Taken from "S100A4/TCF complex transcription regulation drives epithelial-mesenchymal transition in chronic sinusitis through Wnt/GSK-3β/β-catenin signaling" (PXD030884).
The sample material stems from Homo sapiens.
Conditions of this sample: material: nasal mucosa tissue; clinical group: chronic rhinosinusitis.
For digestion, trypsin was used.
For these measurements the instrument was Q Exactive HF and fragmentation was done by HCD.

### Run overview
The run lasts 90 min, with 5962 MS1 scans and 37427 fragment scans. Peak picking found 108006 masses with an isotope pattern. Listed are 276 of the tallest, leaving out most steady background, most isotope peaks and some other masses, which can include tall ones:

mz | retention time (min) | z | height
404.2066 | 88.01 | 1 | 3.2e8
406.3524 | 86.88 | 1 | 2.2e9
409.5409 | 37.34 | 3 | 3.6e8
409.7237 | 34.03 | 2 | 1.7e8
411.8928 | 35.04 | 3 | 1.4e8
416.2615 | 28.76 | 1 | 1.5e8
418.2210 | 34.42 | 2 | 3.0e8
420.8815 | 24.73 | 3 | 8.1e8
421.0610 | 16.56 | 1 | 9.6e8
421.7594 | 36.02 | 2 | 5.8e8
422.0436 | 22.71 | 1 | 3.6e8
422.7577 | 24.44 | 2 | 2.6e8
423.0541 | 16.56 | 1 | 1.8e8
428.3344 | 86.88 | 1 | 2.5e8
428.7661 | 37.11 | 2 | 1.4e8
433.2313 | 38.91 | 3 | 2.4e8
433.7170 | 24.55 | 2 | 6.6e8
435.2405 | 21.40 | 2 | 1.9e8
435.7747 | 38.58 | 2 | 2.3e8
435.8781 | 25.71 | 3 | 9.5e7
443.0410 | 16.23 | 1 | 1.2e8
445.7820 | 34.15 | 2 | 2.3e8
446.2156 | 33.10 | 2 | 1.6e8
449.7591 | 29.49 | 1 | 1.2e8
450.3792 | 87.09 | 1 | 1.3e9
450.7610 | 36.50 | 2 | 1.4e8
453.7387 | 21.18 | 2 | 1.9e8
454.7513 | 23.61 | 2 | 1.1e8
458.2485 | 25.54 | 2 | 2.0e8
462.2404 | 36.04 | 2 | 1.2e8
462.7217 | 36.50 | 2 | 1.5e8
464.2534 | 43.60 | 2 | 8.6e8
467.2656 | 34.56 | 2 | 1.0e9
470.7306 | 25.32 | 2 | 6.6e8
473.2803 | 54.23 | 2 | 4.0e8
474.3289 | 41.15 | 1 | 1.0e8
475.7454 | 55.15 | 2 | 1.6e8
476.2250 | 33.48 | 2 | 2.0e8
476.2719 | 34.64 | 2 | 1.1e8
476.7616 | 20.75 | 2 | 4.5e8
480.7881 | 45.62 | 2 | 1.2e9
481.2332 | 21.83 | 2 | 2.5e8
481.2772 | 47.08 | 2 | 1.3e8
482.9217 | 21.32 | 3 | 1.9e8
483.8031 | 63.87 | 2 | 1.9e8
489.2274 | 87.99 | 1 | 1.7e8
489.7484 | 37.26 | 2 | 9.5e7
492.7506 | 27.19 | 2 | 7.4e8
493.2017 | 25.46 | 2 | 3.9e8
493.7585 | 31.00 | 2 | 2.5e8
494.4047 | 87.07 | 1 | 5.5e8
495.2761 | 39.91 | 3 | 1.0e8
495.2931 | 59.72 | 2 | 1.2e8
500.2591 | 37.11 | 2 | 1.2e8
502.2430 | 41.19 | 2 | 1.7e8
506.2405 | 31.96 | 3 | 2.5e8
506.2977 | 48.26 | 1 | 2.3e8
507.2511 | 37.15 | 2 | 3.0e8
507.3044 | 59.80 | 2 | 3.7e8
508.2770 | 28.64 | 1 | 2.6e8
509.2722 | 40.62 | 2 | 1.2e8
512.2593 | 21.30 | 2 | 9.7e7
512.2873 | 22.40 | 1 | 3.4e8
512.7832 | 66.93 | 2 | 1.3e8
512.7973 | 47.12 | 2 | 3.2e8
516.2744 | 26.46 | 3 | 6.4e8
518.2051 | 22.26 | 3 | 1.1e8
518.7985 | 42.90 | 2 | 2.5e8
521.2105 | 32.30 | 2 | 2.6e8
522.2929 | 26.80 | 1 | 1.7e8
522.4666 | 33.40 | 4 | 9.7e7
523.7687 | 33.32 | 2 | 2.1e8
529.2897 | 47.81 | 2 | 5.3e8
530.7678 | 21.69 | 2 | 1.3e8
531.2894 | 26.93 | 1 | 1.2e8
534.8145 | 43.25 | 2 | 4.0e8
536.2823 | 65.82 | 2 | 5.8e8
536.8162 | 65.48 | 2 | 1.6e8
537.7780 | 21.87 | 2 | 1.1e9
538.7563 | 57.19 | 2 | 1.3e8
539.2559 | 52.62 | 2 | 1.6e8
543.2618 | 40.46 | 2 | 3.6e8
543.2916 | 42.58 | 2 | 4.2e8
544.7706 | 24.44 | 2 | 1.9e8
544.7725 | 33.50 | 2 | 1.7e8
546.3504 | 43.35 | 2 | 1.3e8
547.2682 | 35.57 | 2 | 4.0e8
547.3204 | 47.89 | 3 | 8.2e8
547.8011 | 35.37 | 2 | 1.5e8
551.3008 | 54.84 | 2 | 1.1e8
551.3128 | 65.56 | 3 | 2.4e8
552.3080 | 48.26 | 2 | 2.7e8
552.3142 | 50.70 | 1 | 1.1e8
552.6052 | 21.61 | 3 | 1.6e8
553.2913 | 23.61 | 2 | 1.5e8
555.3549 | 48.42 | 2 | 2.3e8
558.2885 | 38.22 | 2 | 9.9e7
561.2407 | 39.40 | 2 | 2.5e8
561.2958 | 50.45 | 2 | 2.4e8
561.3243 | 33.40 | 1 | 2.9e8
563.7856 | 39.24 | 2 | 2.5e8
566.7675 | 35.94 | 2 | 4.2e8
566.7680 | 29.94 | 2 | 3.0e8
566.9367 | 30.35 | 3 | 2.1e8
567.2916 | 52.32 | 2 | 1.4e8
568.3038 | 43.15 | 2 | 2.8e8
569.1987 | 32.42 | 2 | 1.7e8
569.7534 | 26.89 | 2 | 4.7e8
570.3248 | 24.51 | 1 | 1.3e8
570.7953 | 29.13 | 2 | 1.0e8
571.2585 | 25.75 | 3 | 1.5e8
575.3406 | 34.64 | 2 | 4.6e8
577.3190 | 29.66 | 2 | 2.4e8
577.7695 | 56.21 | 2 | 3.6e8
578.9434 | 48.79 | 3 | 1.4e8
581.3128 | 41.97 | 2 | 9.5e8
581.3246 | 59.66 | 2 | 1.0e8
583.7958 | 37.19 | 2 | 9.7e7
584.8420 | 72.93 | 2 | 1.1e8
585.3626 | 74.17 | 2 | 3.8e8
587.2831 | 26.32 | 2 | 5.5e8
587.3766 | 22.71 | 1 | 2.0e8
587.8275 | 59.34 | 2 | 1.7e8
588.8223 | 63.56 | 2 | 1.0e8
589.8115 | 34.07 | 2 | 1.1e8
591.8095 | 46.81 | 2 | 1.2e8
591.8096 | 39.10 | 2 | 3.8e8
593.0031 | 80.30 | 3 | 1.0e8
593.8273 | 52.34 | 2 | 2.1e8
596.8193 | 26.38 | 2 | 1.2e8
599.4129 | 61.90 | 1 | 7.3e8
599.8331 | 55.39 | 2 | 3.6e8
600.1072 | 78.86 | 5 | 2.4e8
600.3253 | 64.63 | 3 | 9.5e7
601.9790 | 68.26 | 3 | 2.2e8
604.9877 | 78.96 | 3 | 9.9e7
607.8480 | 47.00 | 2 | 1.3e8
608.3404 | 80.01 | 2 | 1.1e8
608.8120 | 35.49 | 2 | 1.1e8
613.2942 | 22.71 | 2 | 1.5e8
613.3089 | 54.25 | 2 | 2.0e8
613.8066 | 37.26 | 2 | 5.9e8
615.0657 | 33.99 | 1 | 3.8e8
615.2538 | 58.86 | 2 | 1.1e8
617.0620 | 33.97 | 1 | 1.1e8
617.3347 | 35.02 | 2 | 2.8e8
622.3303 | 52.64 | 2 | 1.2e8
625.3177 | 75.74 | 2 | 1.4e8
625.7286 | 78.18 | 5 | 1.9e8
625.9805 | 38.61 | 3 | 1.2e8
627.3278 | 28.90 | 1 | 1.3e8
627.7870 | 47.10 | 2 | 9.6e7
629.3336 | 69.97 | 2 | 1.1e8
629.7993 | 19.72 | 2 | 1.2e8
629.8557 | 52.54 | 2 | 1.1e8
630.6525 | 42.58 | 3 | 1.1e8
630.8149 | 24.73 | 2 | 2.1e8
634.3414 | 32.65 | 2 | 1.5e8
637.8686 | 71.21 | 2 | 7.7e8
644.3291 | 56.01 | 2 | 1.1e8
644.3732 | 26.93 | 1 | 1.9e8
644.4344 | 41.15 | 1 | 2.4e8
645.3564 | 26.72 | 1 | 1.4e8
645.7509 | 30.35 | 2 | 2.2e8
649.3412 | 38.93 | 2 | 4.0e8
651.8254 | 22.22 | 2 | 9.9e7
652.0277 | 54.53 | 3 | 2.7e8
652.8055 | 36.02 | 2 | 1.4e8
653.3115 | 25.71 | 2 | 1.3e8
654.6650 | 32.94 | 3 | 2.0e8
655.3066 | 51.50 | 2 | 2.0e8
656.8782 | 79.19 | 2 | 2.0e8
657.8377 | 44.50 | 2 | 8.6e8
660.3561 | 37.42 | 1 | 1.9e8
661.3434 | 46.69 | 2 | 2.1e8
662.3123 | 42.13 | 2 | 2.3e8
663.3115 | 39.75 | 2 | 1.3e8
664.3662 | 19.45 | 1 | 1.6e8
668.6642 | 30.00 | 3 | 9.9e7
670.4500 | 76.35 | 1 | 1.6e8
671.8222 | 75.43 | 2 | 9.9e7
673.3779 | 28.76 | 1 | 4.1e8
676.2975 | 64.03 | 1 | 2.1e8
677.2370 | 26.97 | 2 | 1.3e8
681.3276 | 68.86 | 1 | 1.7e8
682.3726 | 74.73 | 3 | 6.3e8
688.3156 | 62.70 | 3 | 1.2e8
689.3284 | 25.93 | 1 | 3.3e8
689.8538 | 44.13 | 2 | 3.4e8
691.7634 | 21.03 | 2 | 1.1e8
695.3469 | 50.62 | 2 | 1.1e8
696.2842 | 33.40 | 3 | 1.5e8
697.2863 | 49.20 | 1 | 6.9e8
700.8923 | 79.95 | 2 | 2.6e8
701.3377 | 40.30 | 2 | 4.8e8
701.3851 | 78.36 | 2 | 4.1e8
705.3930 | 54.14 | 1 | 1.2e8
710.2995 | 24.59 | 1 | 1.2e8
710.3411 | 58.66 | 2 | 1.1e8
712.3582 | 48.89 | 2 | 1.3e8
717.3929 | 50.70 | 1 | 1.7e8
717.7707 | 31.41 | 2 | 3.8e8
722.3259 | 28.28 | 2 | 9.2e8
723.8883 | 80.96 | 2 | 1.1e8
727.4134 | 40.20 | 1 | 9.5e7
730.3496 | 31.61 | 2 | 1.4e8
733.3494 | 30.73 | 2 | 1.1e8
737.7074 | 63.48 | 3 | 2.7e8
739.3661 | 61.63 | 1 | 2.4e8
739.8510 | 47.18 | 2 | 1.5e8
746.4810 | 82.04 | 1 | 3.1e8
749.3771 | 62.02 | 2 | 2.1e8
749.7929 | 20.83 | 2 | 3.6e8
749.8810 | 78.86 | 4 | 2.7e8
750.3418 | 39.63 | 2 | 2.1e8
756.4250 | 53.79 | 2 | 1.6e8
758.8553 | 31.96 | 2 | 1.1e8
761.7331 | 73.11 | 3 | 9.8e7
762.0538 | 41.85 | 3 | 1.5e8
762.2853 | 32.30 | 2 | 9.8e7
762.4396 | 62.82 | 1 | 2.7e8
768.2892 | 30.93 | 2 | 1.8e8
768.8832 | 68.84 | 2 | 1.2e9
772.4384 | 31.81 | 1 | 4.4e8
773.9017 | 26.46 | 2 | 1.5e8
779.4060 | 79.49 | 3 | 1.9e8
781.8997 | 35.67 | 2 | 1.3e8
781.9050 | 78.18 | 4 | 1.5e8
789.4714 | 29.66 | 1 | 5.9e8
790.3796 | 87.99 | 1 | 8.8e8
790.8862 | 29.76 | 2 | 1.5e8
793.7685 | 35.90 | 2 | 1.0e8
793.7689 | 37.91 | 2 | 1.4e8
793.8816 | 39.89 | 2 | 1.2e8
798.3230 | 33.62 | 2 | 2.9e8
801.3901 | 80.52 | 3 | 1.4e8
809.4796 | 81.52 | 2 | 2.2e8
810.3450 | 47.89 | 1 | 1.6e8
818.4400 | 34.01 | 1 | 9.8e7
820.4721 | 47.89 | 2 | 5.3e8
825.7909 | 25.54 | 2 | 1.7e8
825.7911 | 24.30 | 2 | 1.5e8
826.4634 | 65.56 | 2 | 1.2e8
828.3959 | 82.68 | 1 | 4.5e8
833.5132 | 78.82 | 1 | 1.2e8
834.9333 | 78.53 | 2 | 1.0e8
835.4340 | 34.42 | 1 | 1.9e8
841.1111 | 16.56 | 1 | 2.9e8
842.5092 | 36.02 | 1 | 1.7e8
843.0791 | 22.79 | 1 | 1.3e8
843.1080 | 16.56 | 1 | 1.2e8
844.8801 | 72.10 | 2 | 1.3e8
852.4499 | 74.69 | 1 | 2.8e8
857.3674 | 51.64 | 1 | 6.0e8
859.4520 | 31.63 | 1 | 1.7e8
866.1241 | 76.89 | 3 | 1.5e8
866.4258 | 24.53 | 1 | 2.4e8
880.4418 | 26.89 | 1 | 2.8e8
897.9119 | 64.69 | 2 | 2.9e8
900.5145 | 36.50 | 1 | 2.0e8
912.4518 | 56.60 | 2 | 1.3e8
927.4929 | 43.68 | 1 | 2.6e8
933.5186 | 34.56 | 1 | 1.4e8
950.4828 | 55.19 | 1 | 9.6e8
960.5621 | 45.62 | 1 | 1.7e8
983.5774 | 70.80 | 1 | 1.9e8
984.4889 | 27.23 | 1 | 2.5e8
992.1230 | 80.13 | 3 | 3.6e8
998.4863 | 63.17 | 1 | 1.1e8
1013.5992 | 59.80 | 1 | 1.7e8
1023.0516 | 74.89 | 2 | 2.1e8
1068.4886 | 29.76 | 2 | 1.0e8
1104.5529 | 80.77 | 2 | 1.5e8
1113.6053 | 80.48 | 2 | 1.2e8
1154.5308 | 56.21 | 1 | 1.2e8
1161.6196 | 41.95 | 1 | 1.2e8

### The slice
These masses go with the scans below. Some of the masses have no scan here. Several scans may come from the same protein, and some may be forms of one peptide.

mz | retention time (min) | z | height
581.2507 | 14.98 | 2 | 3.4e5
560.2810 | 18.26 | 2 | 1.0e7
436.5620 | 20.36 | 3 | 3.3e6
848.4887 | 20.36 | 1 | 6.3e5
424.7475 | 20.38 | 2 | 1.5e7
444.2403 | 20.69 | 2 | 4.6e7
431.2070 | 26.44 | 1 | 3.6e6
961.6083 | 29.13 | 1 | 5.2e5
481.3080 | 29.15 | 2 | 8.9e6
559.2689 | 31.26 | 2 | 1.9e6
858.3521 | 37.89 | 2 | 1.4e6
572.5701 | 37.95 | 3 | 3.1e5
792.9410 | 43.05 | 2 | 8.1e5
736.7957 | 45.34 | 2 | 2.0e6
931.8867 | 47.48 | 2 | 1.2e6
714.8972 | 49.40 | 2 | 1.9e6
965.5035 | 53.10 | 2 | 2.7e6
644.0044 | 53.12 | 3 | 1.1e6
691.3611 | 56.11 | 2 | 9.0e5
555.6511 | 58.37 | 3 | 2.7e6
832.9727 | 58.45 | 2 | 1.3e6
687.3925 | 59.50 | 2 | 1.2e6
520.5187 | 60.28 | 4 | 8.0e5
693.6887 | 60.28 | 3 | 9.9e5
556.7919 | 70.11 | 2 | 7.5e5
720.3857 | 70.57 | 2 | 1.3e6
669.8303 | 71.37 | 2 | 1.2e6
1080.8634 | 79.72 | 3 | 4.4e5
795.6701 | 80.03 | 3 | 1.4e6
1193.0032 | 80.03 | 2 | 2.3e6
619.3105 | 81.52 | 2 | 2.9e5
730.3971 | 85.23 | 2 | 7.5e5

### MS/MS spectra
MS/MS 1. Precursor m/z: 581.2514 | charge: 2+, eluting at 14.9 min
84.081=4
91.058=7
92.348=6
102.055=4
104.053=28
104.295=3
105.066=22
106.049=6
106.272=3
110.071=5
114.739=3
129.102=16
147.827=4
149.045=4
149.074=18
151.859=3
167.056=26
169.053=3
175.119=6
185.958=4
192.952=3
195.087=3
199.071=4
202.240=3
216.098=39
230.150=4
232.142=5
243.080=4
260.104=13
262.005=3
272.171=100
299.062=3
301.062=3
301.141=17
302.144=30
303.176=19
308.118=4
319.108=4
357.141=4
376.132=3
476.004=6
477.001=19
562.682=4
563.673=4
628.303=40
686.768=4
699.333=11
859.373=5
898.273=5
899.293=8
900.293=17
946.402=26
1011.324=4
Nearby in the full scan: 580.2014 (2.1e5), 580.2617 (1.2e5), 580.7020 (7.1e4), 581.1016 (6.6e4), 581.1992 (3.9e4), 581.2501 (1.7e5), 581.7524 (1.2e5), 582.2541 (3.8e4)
Peak assignments: y(1) +R 175.119, y(2) +P 272.171, y(6) 628.303, y(7) +A 699.333, y(8) +C(+57.02) 859.373, y(9) +S 946.402, b(2) +SQ 216.098, b(2)-NH3 199.071, SC(+57.02)A internal 319.108, PGSD internal 357.141
Assignment: SQSC(+57.02)APGSDPR, probability 99%

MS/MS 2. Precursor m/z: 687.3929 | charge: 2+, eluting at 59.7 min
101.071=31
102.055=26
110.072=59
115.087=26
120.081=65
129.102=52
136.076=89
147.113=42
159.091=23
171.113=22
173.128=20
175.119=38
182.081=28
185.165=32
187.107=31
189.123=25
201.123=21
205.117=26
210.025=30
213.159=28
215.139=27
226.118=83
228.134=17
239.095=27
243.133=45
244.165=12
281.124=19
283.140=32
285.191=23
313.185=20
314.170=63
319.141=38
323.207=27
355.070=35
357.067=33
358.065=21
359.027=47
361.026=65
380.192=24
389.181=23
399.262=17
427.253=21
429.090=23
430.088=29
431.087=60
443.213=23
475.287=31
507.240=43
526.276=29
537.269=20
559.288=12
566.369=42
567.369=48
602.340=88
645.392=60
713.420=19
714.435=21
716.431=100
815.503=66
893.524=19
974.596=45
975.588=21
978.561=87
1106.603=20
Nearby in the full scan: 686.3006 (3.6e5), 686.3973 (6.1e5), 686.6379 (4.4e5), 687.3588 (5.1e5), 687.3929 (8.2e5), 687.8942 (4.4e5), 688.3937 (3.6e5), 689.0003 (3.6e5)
Peak assignments: y(1) +K 147.113, y(4) +TNL 475.287, y(6) +GI 645.392, y(7) +A 716.431, y(8) +V 815.503, y(9) +Y 978.561, y(11) 2+ +PQ 602.340, b(2) +LG 171.113, b(5) +PQY 559.288, y(1)-H2O 129.102, VAG internal 228.134, GPQ internal 283.140, PQY internal 389.181, immonium Q 101.071, immonium Y 136.076
Assignment: LGPQYVAGITNLK, probability 99%

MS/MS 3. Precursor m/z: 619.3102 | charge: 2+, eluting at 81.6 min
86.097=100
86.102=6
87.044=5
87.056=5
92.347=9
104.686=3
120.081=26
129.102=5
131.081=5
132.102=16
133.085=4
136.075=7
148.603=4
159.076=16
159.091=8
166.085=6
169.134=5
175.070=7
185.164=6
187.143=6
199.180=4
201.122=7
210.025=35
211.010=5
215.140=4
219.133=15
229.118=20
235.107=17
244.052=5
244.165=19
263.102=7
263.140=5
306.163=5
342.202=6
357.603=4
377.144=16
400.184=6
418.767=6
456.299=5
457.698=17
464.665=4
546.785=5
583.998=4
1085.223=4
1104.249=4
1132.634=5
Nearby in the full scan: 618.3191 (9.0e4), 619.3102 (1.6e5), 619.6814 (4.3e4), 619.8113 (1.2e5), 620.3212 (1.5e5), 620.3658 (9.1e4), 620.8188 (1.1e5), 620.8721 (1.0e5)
Peak assignments: y(1) +L 132.102, y(2) +S 219.133, y(3) +S 306.163, b(2) +DF 263.102, b(3) +N 377.144, y(2)-H2O 201.122, a(2) 235.107, SS internal 175.070, LT-CO internal 187.143, LT internal 215.140, immonium L/I 86.097, immonium N 87.056, immonium F 120.081
Assignment: DFNMPLTISSL, probability 99%

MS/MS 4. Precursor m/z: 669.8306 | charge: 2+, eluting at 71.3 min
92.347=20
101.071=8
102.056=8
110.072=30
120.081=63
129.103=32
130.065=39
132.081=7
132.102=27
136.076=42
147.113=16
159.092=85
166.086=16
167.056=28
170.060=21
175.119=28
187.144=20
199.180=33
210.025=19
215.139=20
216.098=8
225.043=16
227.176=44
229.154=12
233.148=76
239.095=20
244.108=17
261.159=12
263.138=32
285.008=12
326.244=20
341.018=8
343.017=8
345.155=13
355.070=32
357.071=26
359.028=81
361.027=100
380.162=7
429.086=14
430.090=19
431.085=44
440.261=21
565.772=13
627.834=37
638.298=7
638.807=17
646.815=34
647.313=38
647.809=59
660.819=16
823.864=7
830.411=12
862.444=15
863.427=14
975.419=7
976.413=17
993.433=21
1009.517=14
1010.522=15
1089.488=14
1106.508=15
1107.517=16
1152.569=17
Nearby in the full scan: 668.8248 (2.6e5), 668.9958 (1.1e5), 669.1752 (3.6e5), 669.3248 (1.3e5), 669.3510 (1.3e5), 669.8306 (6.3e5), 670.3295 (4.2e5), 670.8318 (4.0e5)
Peak assignments: y(1) +I 132.102, y(2) +T 233.148, y(10) 1152.569, b(2) +WG 244.108, b(3) +T 345.155, b(8) 993.433, b(9) +I 1106.508, y(2)-H2O 215.139, y(7)-NH3 862.444, b(8)-H2O 975.419, b(8)-NH3 976.413, b(9)-NH3 1089.488, precursor-H2O 2+ 660.819, immonium E 102.056, immonium F 120.081, immonium W 159.092, b(9) 13C 1107.517
Assignment: WGTDEEKFITI, probability 99%

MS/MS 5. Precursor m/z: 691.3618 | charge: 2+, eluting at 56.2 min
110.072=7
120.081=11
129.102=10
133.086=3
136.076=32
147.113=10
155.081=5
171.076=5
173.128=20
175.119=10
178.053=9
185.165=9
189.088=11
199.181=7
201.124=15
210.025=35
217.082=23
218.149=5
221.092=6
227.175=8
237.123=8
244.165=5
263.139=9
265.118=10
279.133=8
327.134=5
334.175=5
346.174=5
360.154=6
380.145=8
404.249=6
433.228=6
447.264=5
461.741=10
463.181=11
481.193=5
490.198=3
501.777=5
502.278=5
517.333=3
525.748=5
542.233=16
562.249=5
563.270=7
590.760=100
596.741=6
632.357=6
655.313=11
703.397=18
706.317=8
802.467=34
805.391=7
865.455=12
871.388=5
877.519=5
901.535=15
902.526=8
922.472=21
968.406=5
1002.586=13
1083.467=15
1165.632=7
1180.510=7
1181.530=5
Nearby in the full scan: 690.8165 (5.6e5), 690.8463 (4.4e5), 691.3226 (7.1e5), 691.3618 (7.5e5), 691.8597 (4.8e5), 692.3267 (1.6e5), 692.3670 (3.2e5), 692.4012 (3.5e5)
Peak assignments: y(1) +K 147.113, y(2) +A 218.149, y(4) +SV 404.249, y(5) +I 517.333, y(6) +D 632.357, y(7) +A 703.397, y(8) +V 802.467, y(9) +V 901.535, y(10) +T 1002.586, y(11) +Y 1165.632, b(2) +SE 217.082, b(3) +Y 380.145, b(4) +T 481.193, y(1)-H2O 129.102, y(2)-NH3 201.124, b(4)-H2O 463.181, b(5)-H2O 562.249, a(2) 189.088, immonium Y 136.076
Assignment: SEYTVVADISVAK, probability 99%

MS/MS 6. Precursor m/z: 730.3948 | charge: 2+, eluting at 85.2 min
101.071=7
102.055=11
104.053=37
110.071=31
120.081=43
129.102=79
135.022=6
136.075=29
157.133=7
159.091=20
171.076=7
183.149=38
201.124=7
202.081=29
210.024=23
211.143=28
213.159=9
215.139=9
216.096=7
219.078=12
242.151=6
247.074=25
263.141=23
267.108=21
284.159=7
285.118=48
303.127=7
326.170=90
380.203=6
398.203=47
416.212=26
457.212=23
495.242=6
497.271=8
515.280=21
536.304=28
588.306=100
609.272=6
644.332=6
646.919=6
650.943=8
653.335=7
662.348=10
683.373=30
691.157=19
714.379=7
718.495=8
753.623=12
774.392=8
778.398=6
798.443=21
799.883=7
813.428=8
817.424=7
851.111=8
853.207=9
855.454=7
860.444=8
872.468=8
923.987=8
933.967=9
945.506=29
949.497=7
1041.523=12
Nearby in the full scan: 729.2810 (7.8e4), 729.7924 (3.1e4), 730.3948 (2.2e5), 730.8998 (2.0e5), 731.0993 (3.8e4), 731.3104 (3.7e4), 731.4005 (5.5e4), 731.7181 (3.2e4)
Peak assignments: y(2) +ML 263.141, y(5) +PID 588.306, y(7) +PL 798.443, y(8) +F 945.506, b(2) +NS 202.081, b(3) +T 303.127, b(4) +I 416.212, b(5) +V 515.280, b(6) +F 662.348, y(6)-H2O 683.373, b(3)-H2O 285.118, b(4)-H2O 398.203, b(5)-H2O 497.271, b(6)-H2O 644.332, b(8)-NH3 855.454, PL-CO internal 183.149, PL internal 211.143, IV internal 213.159, TI internal 215.139, DM-CO internal 219.078, DM internal 247.074, PID internal 326.170, PIDM internal 457.212, PLPID internal 536.304, immonium M 104.053, immonium F 120.081
Assignment: NSTIVFPLPIDML, probability 99%

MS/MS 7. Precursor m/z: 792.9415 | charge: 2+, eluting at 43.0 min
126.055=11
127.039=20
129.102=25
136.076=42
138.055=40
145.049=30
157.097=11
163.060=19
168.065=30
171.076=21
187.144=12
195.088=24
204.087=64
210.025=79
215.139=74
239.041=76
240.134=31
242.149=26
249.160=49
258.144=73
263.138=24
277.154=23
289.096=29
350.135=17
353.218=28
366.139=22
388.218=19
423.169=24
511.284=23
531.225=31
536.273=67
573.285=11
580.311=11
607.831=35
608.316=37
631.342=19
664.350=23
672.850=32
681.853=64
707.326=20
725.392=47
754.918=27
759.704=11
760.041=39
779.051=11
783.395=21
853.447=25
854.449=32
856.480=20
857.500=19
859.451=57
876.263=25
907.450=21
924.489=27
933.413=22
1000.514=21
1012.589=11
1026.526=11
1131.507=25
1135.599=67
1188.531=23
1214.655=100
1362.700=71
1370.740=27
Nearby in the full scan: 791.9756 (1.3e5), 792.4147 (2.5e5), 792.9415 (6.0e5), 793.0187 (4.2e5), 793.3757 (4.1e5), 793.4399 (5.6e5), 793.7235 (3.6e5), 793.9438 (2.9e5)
Peak assignments: y(2) +PV 215.139, y(6) 573.285, y(11) 1214.655, y(11) 2+ 607.831, b(2) +GV 157.097, b(3) +T 258.144, b(6) +IPY 631.342, b(9) +RPK 1012.589, b(13) 1370.740, b(3)-H2O 240.134, b(4)-H2O 353.218, b(14)-H2O 2+ 725.392, a(2) 129.102, immonium Y 136.076
Assignment: GVTIPYRPKPSSSPV, probability 75%

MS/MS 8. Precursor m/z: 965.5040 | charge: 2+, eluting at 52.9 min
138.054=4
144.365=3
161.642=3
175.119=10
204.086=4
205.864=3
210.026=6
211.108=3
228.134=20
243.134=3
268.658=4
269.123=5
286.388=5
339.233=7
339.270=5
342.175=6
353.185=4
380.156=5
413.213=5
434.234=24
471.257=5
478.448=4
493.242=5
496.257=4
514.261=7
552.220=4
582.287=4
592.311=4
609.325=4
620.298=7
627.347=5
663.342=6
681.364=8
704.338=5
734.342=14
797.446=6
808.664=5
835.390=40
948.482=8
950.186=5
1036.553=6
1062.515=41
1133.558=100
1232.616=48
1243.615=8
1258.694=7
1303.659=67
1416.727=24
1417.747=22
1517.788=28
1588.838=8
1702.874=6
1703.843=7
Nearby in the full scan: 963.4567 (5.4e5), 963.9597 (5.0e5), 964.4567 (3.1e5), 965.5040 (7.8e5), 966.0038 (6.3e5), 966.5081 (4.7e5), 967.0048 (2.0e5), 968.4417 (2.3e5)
Peak assignments: y(1) +R 175.119, y(4) +SAT 434.234, y(6) +AD 620.298, y(7) +N 734.342, y(8) +T 835.390, y(9) +I 948.482, y(10) +N 1062.515, y(11) +A 1133.558, y(12) +V 1232.616, y(13) +A 1303.659, y(14) +L 1416.727, y(15) +T 1517.788, y(16) +A 1588.838, y(17) +N 1702.874, b(2) +VQ 228.134, b(3) +N 342.175, b(4) +A 413.213, b(5) +T 514.261, b(6) +L 627.347, b(8) +AV 797.446, b(2)-NH3 211.108
Assignment: VQNATLAVANITNADSATR, probability 99%

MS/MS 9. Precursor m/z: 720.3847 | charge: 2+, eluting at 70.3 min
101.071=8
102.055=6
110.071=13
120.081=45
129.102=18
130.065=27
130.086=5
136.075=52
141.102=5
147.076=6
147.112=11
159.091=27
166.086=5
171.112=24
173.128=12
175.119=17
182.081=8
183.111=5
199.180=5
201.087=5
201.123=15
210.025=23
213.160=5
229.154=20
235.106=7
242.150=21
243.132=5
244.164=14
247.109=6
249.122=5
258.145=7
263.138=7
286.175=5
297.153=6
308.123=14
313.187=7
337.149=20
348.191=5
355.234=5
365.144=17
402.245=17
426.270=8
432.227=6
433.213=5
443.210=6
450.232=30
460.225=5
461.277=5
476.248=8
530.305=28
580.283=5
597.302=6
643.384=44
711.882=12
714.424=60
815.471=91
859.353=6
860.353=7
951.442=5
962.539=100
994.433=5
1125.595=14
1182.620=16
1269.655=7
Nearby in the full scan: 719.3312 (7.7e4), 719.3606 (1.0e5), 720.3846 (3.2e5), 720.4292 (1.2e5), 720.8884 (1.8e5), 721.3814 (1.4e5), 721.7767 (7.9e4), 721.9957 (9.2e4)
Peak assignments: y(1) +R 175.119, y(3) +NL 402.245, y(4) +Q 530.305, y(5) +I 643.384, y(6) +A 714.424, y(7) +T 815.471, y(8) +F 962.539, y(9) +Y 1125.595, y(10) +G 1182.620, y(11) +S 1269.655, b(2) +LG 171.112, b(3) +S 258.145, b(4)-H2O 297.153, IQ internal 242.150, FT internal 249.122, TAI internal 286.175, SGY internal 308.123, AIQ internal 313.187, GSGY internal 365.144, immonium Q 101.071, immonium F 120.081, immonium Y 136.075
Assignment: LGSGYFTAIQNLR, probability 99%

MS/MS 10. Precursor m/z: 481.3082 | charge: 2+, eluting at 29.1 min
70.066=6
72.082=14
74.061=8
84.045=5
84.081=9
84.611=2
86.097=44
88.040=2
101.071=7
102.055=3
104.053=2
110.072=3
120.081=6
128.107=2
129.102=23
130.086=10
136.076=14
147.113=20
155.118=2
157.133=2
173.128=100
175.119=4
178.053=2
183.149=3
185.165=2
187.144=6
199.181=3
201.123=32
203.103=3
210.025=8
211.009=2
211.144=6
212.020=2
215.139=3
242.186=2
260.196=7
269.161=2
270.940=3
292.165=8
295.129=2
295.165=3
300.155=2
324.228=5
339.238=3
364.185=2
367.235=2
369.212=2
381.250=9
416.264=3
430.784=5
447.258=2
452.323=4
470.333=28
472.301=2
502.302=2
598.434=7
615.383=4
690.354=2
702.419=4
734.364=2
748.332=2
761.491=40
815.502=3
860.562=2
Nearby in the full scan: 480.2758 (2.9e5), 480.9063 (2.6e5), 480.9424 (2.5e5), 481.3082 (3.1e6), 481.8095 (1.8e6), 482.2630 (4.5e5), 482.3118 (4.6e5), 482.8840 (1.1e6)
Peak assignments: y(1) +K 147.113, y(2) +I 260.196, y(4) +PI 470.333, y(5) +K 598.434, y(6) +Y 761.491, y(6) 2+ 381.250, y(7) +V 860.562, y(7) 2+ 430.784, b(2) +TV 201.123, b(3) +Y 364.185, b(6) +KPI 702.419, b(7) +I 815.502, y(1)-H2O 129.102, y(1)-NH3 130.086, y(2)-H2O 242.186, y(4)-H2O 452.323, a(1) 74.061, a(2) 173.128, precursor-H2O 2+ 472.301, PI-CO internal 183.149, PI internal 211.144, YK internal 292.165, PII internal 324.228, KPI internal 339.238, YKPI internal 502.302, immonium P 70.066, immonium V 72.082, immonium K-NH3 84.081, immonium L/I 86.097, immonium Y 136.076
Assignment: TVYKPIIK, probability 99%

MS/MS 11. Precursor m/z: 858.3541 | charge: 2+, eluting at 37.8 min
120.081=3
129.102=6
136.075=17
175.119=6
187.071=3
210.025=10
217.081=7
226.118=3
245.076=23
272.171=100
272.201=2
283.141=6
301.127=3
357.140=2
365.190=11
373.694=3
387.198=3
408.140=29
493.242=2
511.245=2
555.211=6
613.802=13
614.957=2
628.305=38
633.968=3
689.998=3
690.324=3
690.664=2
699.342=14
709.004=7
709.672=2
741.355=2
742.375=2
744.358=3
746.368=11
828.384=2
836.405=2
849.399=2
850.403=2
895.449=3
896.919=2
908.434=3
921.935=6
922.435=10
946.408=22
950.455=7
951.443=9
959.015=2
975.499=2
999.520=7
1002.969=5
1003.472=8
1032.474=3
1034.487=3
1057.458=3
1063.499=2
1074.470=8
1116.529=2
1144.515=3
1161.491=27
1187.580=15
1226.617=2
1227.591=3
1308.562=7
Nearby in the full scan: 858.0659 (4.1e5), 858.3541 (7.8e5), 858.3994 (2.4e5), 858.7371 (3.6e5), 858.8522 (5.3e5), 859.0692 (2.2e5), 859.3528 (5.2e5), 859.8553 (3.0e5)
Against scan 1, this peptide measures about 554.21 Da heavier. Shared peaks include scan 1's y(1), y(2), y(6), y(7) and y(9).
Peak assignments: y(1) +R 175.119, y(2) +P 272.171, y(3) +D 387.198, y(6) +PGS 628.305, y(7) +A 699.342, y(9) +SC(+57.02) 946.408, y(10) +Q 1074.470, y(11) +S 1161.491, y(12) +F 1308.562, b(2) +DE 245.076, b(3) +Y 408.140, b(4) +F 555.211, a(2) 217.081, APG internal 226.118, PGSD internal 357.140, immonium F 120.081, immonium Y 136.075
Assignment: DEYFSQSC(+57.02)APGSDPR, probability 99%

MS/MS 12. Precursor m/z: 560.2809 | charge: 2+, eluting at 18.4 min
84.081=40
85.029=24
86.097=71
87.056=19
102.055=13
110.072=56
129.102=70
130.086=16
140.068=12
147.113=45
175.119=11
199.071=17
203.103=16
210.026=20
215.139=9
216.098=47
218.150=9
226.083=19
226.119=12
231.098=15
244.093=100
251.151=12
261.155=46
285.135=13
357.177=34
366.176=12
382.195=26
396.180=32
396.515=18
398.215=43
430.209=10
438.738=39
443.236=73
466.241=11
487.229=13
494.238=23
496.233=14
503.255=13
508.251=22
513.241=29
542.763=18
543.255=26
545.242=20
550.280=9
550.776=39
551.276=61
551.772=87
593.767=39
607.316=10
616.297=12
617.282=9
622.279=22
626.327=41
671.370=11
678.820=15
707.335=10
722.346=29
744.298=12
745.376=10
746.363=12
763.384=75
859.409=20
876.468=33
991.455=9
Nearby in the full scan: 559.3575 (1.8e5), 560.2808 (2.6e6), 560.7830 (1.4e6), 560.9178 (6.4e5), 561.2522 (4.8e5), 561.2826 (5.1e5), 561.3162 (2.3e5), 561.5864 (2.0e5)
Peak assignments: y(1) +K 147.113, y(2) +N 261.155, y(3) +H 398.215, y(4) +D 513.241, y(5) +L 626.327, y(6) +H 763.384, y(6) 2+ 382.195, y(7) +L 876.468, y(7) 2+ 438.738, y(8) 2+ +E 503.255, b(2) +NE 244.093, b(3) +L 357.177, b(4) +H 494.238, b(5) +L 607.316, b(6) +D 722.346, b(7) +H 859.409, b(7) 2+ 430.209, b(8) 2+ +N 487.229, y(1)-H2O 129.102, y(1)-NH3 130.086, y(6)-H2O 745.376, y(6)-NH3 746.363, b(2)-H2O 226.083, a(1) 87.056, a(2) 216.098, a(4) 466.241, precursor-H2O 2+ 551.276, precursor-NH3 2+ 551.772, LH internal 251.151, HLD internal 366.176, immonium K-NH3 84.081, immonium L/I 86.097, immonium E 102.055, immonium H 110.072
Assignment: NELHLDHNK, probability 99%

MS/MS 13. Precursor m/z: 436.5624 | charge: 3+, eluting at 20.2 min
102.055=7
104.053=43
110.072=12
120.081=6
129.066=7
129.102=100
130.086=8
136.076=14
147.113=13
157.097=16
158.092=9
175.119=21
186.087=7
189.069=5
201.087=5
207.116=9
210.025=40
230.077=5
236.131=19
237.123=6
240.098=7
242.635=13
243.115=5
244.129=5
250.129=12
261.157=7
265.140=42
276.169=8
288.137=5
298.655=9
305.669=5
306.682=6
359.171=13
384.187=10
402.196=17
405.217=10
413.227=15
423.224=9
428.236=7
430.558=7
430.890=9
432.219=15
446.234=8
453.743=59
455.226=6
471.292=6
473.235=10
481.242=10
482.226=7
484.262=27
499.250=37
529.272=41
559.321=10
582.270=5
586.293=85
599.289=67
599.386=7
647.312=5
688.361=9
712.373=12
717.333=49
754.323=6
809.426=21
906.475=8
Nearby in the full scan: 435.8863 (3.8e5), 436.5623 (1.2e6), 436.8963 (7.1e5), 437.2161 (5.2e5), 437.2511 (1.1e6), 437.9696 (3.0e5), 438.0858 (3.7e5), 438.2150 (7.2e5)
Peak assignments: y(1) +R 175.119, y(2) +T 276.169, y(3) +H 413.227, y(3) 2+ 207.116, y(4) +A 484.262, y(4) 2+ 242.635, y(5) +D 599.289, y(6) +I 712.373, y(7) +P 809.426, y(7) 2+ 405.217, y(8) +P 906.475, y(8) 2+ 453.743, b(2) +KD 244.129, b(4) +GT 402.196, b(5) +P 499.250, b(5) 2+ 250.129, b(6) 2+ +P 298.655, y(1)-NH3 158.092, b(4)-H2O 384.187, b(5)-H2O 481.242, b(5)-NH3 482.226, precursor-H2O 3+ 430.558, precursor-NH3 3+ 430.890, PPID internal 423.224, immonium H 110.072
Assignment: KDGTPPIDAHTR, probability 99%

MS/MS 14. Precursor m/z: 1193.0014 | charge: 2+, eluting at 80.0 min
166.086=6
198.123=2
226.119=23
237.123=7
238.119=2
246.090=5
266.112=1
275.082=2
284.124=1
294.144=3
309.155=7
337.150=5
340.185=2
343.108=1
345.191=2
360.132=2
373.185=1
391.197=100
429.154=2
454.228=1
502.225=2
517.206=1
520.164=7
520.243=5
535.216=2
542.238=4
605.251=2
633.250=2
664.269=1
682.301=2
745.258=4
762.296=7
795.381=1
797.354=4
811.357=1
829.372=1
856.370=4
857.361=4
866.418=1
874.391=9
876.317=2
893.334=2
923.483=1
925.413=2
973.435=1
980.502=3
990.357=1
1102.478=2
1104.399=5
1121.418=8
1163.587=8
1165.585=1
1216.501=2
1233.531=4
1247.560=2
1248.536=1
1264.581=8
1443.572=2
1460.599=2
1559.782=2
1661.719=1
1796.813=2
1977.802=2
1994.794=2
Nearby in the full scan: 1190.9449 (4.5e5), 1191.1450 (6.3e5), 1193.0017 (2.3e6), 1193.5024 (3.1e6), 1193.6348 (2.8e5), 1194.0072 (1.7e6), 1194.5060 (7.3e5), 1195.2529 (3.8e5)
Peak assignments: y(1) +F 166.086, y(2) +A 237.123, y(3) +G 294.144, y(4) +P 391.197, y(5) +E 520.243, y(8) +SGF 811.357, y(9) +N 925.413, y(12) +PLE 1264.581, b(2) +NM 246.090, b(3) +N 360.132, b(4) +C(+57.02) 520.164, b(5) +I 633.250, b(6) +E 762.296, b(7) +M 893.334, b(10) +GGN 1121.418, b(13) +PLE 1460.599, b(18) 1994.794, y(4)-H2O 373.185, y(5)-H2O 502.225, y(12)-NH3 1247.560, b(3)-NH3 343.108, b(6)-NH3 745.258, b(7)-NH3 876.317, b(9)-NH3 990.357, b(10)-NH3 1104.399, b(13)-NH3 1443.572, b(18)-NH3 1977.802, a(5) 605.251, PGA internal 226.119, EPG-H2O internal 266.112, NC(+57.02) internal 275.082, EPG internal 284.124, PLE internal 340.185, NPLE internal 454.228, NC(+57.02)IE internal 517.206
Assignment: NMNC(+57.02)IEMGGNPLENSGFEPGAF, probability 99%

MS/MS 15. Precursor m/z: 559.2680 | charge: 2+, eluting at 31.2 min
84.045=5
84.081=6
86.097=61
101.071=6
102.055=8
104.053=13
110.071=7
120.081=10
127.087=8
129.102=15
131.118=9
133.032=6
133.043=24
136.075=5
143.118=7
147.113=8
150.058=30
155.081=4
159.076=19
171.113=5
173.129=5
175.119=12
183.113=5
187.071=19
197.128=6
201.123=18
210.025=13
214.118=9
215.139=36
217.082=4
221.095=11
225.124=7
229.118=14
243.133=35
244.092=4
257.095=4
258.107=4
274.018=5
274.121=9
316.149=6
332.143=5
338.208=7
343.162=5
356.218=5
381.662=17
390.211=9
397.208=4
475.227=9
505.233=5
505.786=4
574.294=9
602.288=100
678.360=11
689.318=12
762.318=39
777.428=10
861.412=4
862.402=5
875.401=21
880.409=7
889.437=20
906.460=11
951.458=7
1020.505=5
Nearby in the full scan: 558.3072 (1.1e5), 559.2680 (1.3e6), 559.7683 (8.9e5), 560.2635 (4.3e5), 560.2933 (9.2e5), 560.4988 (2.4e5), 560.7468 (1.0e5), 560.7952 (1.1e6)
Peak assignments: y(1) +R 175.119, y(3) +NT 390.211, y(4) +D 505.233, y(5) +P 602.288, y(6) +C(+57.02) 762.318, y(6) 2+ 381.662, y(7) +L 875.401, b(2) +EL 243.133, b(3) +L 356.218, b(2)-H2O 225.124, b(3)-H2O 338.208, a(1) 102.055, a(2) 215.139, LC(+57.02) internal 274.121, immonium E-H2O 84.045, immonium L/I 86.097, immonium C(cam) 133.043
Assignment: ELLC(+57.02)PDNTR, probability 99%

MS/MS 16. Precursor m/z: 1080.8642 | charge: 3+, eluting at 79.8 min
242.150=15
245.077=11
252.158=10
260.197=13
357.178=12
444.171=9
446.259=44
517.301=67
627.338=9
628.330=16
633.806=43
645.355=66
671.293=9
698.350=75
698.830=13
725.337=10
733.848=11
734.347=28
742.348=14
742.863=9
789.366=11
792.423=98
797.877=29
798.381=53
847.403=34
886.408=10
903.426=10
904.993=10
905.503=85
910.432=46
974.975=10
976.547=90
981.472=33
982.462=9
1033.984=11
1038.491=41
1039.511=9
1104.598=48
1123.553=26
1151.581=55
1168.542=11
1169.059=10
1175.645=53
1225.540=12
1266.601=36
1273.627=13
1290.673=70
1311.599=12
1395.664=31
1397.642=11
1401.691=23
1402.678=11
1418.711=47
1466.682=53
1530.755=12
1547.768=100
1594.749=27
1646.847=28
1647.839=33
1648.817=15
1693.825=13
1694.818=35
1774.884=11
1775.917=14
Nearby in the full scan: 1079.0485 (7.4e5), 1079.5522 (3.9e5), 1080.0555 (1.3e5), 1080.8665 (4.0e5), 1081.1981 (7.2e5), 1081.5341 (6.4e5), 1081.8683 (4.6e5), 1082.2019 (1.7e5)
Peak assignments: y(2) +LK 260.197, y(4) +GE 446.259, y(5) +A 517.301, y(6) +Q 645.355, y(7) +F 792.423, y(8) +L 905.503, y(9) +A 976.547, y(10) +Q 1104.598, y(11) +A 1175.645, y(12) +D 1290.673, y(13) +Q 1418.711, y(14) +E 1547.768, y(15) +V 1646.847, y(16) +Q 1774.884, b(2) +LQ 242.150, b(6) 698.350, b(8) +PD 910.432, b(9) +A 981.472, b(10) +G 1038.491, b(11) +I 1151.581, b(12) +D 1266.601, b(12) 2+ 633.806, b(13) +E 1395.664, b(14) +A 1466.682, b(14) 2+ 733.848, b(15) +Q 1594.749, b(15) 2+ 797.877, b(16) +V 1693.825, b(16) 2+ 847.403, b(22) 2+ 1168.542, y(6)-H2O 627.338, y(6)-NH3 628.330, y(12)-NH3 1273.627, y(13)-NH3 1401.691, y(14)-NH3 1530.755, b(14)-NH3 2+ 725.337, b(15)-NH3 2+ 789.366, b(17)-NH3 2+ 903.426, DE internal 245.077, QVE internal 357.178, DEAQ internal 444.171, b(15) 2+ 13C 798.381, y(15) 13C 1647.839
Assignment: LQANRDPDAGIDEAQVEQDAQALFQAGELK, probability 99%

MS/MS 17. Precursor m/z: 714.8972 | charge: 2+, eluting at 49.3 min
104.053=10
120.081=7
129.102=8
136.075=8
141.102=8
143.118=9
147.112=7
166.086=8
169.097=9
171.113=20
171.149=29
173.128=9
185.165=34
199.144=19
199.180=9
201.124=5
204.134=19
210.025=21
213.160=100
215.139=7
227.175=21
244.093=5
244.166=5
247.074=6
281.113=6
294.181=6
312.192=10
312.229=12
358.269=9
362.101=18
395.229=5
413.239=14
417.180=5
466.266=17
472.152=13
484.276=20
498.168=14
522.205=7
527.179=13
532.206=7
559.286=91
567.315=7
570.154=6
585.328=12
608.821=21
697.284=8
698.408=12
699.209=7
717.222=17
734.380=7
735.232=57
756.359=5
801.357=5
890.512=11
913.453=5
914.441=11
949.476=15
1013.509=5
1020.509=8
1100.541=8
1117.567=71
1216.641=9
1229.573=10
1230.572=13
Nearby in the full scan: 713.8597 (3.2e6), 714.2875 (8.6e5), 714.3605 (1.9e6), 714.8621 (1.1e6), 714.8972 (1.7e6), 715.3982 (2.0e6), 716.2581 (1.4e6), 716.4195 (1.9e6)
Peak assignments: y(1) +K 147.112, y(2) +G 204.134, y(7) 734.380, y(9) +SQ 949.476, y(10) +A 1020.509, y(11) +P 1117.567, y(11) 2+ 559.286, y(12) +V 1216.641, y(12) 2+ 608.821, b(2) +LV 213.160, b(3) +V 312.229, y(1)-H2O 129.102, y(11)-NH3 1100.541, a(2) 185.165, PA-CO internal 141.102, IG-CO internal 143.118, PA internal 169.097, IG internal 171.113, VV-CO internal 171.149, SL-CO internal 173.128, VV internal 199.144, LI-CO internal 199.180, SL internal 201.124, LI internal 227.175
Assignment: LVVPASQC(+57.02)GSLIGK, probability 99%

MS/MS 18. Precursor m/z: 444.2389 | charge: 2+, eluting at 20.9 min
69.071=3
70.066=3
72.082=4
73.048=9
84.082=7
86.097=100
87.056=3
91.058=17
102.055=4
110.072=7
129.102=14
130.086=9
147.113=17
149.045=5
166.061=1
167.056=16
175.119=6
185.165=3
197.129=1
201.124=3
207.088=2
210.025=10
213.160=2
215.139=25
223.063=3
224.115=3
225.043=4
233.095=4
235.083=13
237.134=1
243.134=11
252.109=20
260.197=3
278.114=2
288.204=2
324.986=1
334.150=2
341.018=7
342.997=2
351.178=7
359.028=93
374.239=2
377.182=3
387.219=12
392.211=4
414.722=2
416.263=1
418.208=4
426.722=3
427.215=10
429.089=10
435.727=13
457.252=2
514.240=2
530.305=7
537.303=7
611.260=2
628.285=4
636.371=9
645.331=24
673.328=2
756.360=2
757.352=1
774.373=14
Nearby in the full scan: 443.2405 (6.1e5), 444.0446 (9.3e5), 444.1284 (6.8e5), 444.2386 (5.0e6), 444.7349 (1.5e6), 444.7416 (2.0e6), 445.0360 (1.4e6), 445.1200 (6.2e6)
Peak assignments: y(1) +K 147.113, y(2) +L 260.197, y(3) +N 374.239, b(4) 514.240, b(5) +N 628.285, y(1)-H2O 129.102, y(1)-NH3 130.086, b(5)-NH3 611.260, precursor-NH3 2+ 435.727, immonium K-NH3 84.082, immonium L/I 86.097, immonium N 87.056
Assignment: QDNRNLK, probability 80%

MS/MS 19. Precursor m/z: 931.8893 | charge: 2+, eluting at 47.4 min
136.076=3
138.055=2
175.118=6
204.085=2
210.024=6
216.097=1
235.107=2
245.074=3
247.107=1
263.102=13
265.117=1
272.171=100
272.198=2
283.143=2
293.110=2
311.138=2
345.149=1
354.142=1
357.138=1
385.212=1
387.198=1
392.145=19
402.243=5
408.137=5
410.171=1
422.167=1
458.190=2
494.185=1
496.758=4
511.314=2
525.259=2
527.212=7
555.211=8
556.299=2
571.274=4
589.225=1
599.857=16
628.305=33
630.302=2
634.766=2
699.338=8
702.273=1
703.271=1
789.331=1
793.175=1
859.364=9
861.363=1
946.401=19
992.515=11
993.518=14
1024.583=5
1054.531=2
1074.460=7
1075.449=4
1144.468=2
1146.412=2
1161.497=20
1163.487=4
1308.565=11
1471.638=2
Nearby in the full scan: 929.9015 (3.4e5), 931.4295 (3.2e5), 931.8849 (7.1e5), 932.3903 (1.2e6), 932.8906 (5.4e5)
Against scan 11, the neutral mass is about 147.07 Da heavier. Shared peaks include that scan's y(2), y(3), y(6), y(7), y(9), y(10), y(11) and y(12). Shifted by that mass: that scan's b(2) to 392.145 (b(3) here), b(3) to 555.211 (b(4) here), b(4) to 702.273 (b(5) here).
Peak assignments: y(1) +R 175.118, y(2) +P 272.171, y(3) +D 387.198, y(6) +PGS 628.305, y(7) +A 699.338, y(8) +C(+57.02) 859.364, y(9) +S 946.401, y(10) +Q 1074.460, y(11) +S 1161.497, y(12) +F 1308.565, y(13) +Y 1471.638, b(2) +FD 263.102, b(3) +E 392.145, b(4) +Y 555.211, b(5) +F 702.273, y(11)-NH3 1144.468, b(9)-H2O 1146.412, a(2) 235.107, a(4) 527.212, SQ internal 216.097, EY-CO internal 265.117, YF-CO internal 283.143, EY internal 293.110, YF internal 311.138, PGSD internal 357.138, DEY internal 408.137, immonium Y 136.076
Assignment: FDEYFSQSC(+57.02)APGSDPR, probability 99%

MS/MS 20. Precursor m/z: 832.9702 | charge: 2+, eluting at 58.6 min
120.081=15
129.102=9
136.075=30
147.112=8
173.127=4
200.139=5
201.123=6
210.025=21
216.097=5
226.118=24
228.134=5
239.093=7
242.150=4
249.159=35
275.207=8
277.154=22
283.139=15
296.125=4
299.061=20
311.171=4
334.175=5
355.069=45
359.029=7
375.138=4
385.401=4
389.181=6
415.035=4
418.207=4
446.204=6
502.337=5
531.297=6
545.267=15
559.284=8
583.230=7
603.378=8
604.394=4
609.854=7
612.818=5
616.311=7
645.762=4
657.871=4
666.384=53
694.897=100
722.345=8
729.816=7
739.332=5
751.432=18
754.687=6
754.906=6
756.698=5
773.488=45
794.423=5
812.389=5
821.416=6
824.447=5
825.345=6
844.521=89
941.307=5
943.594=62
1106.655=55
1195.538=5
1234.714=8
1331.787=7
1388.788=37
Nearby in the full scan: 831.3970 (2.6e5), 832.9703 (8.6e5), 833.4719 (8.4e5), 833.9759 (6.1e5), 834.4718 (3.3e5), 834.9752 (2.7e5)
Peak assignments: y(1) +K 147.112, y(2) +K 275.207, y(4) +NL 502.337, y(5) +T 603.378, y(7) +GI 773.488, y(8) +A 844.521, y(9) +V 943.594, y(10) +Y 1106.655, y(11) +Q 1234.714, y(12) 2+ +P 666.384, y(13) +G 1388.788, y(13) 2+ 694.897, y(14) 2+ +L 751.432, b(2) +YL 277.154, b(3) +G 334.175, b(5) +PQ 559.284, b(6) +Y 722.345, b(7) +V 821.416, y(1)-H2O 129.102, y(12)-NH3 2+ 657.871, a(2) 249.159, precursor-NH3 2+ 824.447, NL-CO internal 200.139, TN internal 216.097, PQ internal 226.118, NL internal 228.134, AGI internal 242.150, GPQ internal 283.139, PQY internal 389.181, GPQY internal 446.204, PQYVAG internal 616.311, immonium Y 136.075
Assignment: YLGPQYVAGITNLKK, probability 99%

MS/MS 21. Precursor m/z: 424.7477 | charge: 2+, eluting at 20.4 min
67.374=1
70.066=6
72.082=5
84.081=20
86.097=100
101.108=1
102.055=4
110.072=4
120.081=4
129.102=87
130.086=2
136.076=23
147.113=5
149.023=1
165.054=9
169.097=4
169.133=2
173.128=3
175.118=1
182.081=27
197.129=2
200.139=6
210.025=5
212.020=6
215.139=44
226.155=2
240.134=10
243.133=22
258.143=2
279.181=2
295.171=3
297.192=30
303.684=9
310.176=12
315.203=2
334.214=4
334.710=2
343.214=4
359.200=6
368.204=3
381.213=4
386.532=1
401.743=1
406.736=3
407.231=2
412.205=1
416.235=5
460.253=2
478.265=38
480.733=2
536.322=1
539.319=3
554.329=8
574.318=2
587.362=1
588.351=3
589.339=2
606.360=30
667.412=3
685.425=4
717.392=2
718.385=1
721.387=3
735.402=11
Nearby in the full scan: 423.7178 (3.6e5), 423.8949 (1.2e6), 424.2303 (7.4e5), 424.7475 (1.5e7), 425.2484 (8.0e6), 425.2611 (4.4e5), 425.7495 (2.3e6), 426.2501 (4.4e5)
Peak assignments: y(1) +Y 182.081, y(2) +K 310.176, y(3) +A 381.213, y(4) +P 478.265, y(5) +K 606.360, y(5) 2+ 303.684, y(6) +E 735.402, y(6) 2+ 368.204, b(2) +LE 243.133, b(5) +KPA 539.319, b(6) +K 667.412, b(6) 2+ 334.214, y(4)-H2O 460.253, y(5)-NH3 589.339, y(5)-NH3 2+ 295.171, y(6)-H2O 717.392, y(6)-H2O 2+ 359.200, a(2) 215.139, precursor-NH3 2+ 416.235, PA internal 169.097, AK internal 200.139, KP internal 226.155, EK-H2O internal 240.134, EK internal 258.143, KPA internal 297.192, immonium P 70.066, immonium K-NH3 84.081, immonium L/I 86.097, immonium K 101.108, immonium E 102.055, immonium Y 136.076
Assignment: LEKPAKY, probability 99%

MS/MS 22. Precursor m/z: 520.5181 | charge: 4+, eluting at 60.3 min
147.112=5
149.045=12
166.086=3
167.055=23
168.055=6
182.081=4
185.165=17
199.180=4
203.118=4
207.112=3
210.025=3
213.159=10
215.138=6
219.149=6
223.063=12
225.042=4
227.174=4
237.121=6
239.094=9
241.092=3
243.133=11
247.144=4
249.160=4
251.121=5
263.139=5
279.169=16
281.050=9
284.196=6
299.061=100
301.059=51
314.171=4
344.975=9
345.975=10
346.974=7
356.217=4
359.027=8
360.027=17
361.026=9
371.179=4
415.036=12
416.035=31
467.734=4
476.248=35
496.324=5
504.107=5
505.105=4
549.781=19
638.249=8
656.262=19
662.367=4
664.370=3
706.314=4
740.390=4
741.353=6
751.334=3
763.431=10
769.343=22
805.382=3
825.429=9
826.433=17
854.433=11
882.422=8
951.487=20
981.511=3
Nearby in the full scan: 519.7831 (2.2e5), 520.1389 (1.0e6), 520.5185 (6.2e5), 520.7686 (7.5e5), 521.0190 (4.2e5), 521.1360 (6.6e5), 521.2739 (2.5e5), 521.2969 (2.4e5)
Peak assignments: y(1) +K 147.112, y(4) +LHV 496.324, y(6) +ED 740.390, y(7) +N 854.433, y(8) +P 951.487, y(8) 2+ 476.248, y(9) 2+ +F 549.781, b(7) 656.262, b(8) +I 769.343, b(9) +L 882.422, y(8)-NH3 2+ 467.734, y(15)-NH3 2+ 826.433, b(7)-H2O 638.249, b(8)-H2O 751.334, a(8) 741.353, GIL internal 284.196, PNEDLH internal 706.314
Assignment: TDHGSTGILVFPNEDLHVK, probability 99%

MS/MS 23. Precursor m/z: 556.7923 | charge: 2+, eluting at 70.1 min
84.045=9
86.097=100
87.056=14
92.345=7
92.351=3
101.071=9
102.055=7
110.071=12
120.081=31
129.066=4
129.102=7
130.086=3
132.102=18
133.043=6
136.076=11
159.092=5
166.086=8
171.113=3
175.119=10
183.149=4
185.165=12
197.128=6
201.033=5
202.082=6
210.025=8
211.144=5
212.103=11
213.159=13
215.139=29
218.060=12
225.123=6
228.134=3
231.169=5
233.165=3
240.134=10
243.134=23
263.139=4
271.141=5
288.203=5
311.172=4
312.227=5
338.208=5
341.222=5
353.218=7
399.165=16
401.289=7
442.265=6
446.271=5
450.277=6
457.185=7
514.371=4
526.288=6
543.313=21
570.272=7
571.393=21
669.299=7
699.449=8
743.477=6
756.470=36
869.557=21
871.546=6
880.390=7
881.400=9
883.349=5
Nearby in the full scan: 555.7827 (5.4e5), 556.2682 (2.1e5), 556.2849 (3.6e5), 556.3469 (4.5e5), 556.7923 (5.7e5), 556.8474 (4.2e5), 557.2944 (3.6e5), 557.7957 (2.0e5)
Peak assignments: y(1) +L 132.102, y(5) 543.313, b(2) +GC(+57.02) 218.060, b(5) +PAA 457.185, b(6) +L 570.272, y(2)-H2O 228.134, y(5)-NH3 526.288, PAA internal 240.134, PAAL internal 353.218, immonium L/I 86.097, immonium N 87.056, immonium C(cam) 133.043
Assignment: GC(+57.02)PAALPLSNL, probability 60%

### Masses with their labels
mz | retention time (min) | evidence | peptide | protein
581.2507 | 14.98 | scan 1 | SQSC(+57.02)APGSDPR | LTF
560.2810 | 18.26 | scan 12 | NELHLDHNK | BGN
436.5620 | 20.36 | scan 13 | KDGTPPIDAHTR | TGFBI
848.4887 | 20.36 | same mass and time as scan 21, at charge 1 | LEKPAKY | GAPDH
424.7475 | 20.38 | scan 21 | LEKPAKY | GAPDH
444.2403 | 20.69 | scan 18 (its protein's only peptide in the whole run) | QDNRNLK (uncertain) | RAB11FIP3, if the peptide is right (rests on one peptide)
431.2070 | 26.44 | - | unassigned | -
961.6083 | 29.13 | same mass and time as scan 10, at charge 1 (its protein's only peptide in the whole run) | TVYKPIIK | POSTN (rests on one peptide)
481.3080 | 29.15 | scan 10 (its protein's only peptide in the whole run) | TVYKPIIK | POSTN (rests on one peptide)
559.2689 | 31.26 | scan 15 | ELLC(+57.02)PDNTR | LTF
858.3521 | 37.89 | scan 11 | DEYFSQSC(+57.02)APGSDPR | LTF
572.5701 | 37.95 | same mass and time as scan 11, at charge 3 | DEYFSQSC(+57.02)APGSDPR | LTF
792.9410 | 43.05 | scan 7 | GVTIPYRPKPSSSPV (uncertain) | PCBP2, if the peptide is right
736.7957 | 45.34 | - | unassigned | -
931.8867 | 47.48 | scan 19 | FDEYFSQSC(+57.02)APGSDPR | LTF
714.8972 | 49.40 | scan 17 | LVVPASQC(+57.02)GSLIGK | PCBP2 (or a close relative)
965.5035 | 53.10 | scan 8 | VQNATLAVANITNADSATR | STOM
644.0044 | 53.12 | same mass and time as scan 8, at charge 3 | VQNATLAVANITNADSATR | STOM
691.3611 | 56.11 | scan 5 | SEYTVVADISVAK | ADH5
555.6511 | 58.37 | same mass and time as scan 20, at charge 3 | YLGPQYVAGITNLKK | LTF
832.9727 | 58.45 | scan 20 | YLGPQYVAGITNLKK | LTF
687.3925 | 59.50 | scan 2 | LGPQYVAGITNLK | LTF
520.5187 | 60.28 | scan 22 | TDHGSTGILVFPNEDLHVK | LGMN
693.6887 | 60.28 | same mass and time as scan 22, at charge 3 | TDHGSTGILVFPNEDLHVK | LGMN
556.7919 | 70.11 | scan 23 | GC(+57.02)PAALPLSNL (uncertain) | TGFBI, if the peptide is right
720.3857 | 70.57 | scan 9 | LGSGYFTAIQNLR | LTF
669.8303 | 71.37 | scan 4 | WGTDEEKFITI | ANXA5
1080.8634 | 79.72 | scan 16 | LQANRDPDAGIDEAQVEQDAQALFQAGELK | ANXA5
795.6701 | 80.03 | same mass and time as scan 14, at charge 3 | NMNC(+57.02)IEMGGNPLENSGFEPGAF | BGN
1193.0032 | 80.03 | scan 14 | NMNC(+57.02)IEMGGNPLENSGFEPGAF | BGN
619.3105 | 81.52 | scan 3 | DFNMPLTISSL | PDLIM5
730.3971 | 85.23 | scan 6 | NSTIVFPLPIDML | STOM

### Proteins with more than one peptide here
- Scans 1, 2, 9, 11, 15, 19 and 20: 7 peptides of Lactotransferrin (LTF, P02788). These scans cover residues 247-255, 339-351, 504-519 and 681-695 of its 710 residues.
- Scans 4 and 16: 2 peptides of Annexin A5 (ANXA5, P08758). These scans cover residues 157-197 of its 320 residues.
- Scans 6 and 8: 2 peptides of Stomatin (STOM, P27105). These scans cover residues 126-144 and 264-276 of its 288 residues.
- Scans 12 and 14: 2 peptides of Biglycan (BGN, P21810). These scans cover residues 184-205 and 232-240 of its 368 residues.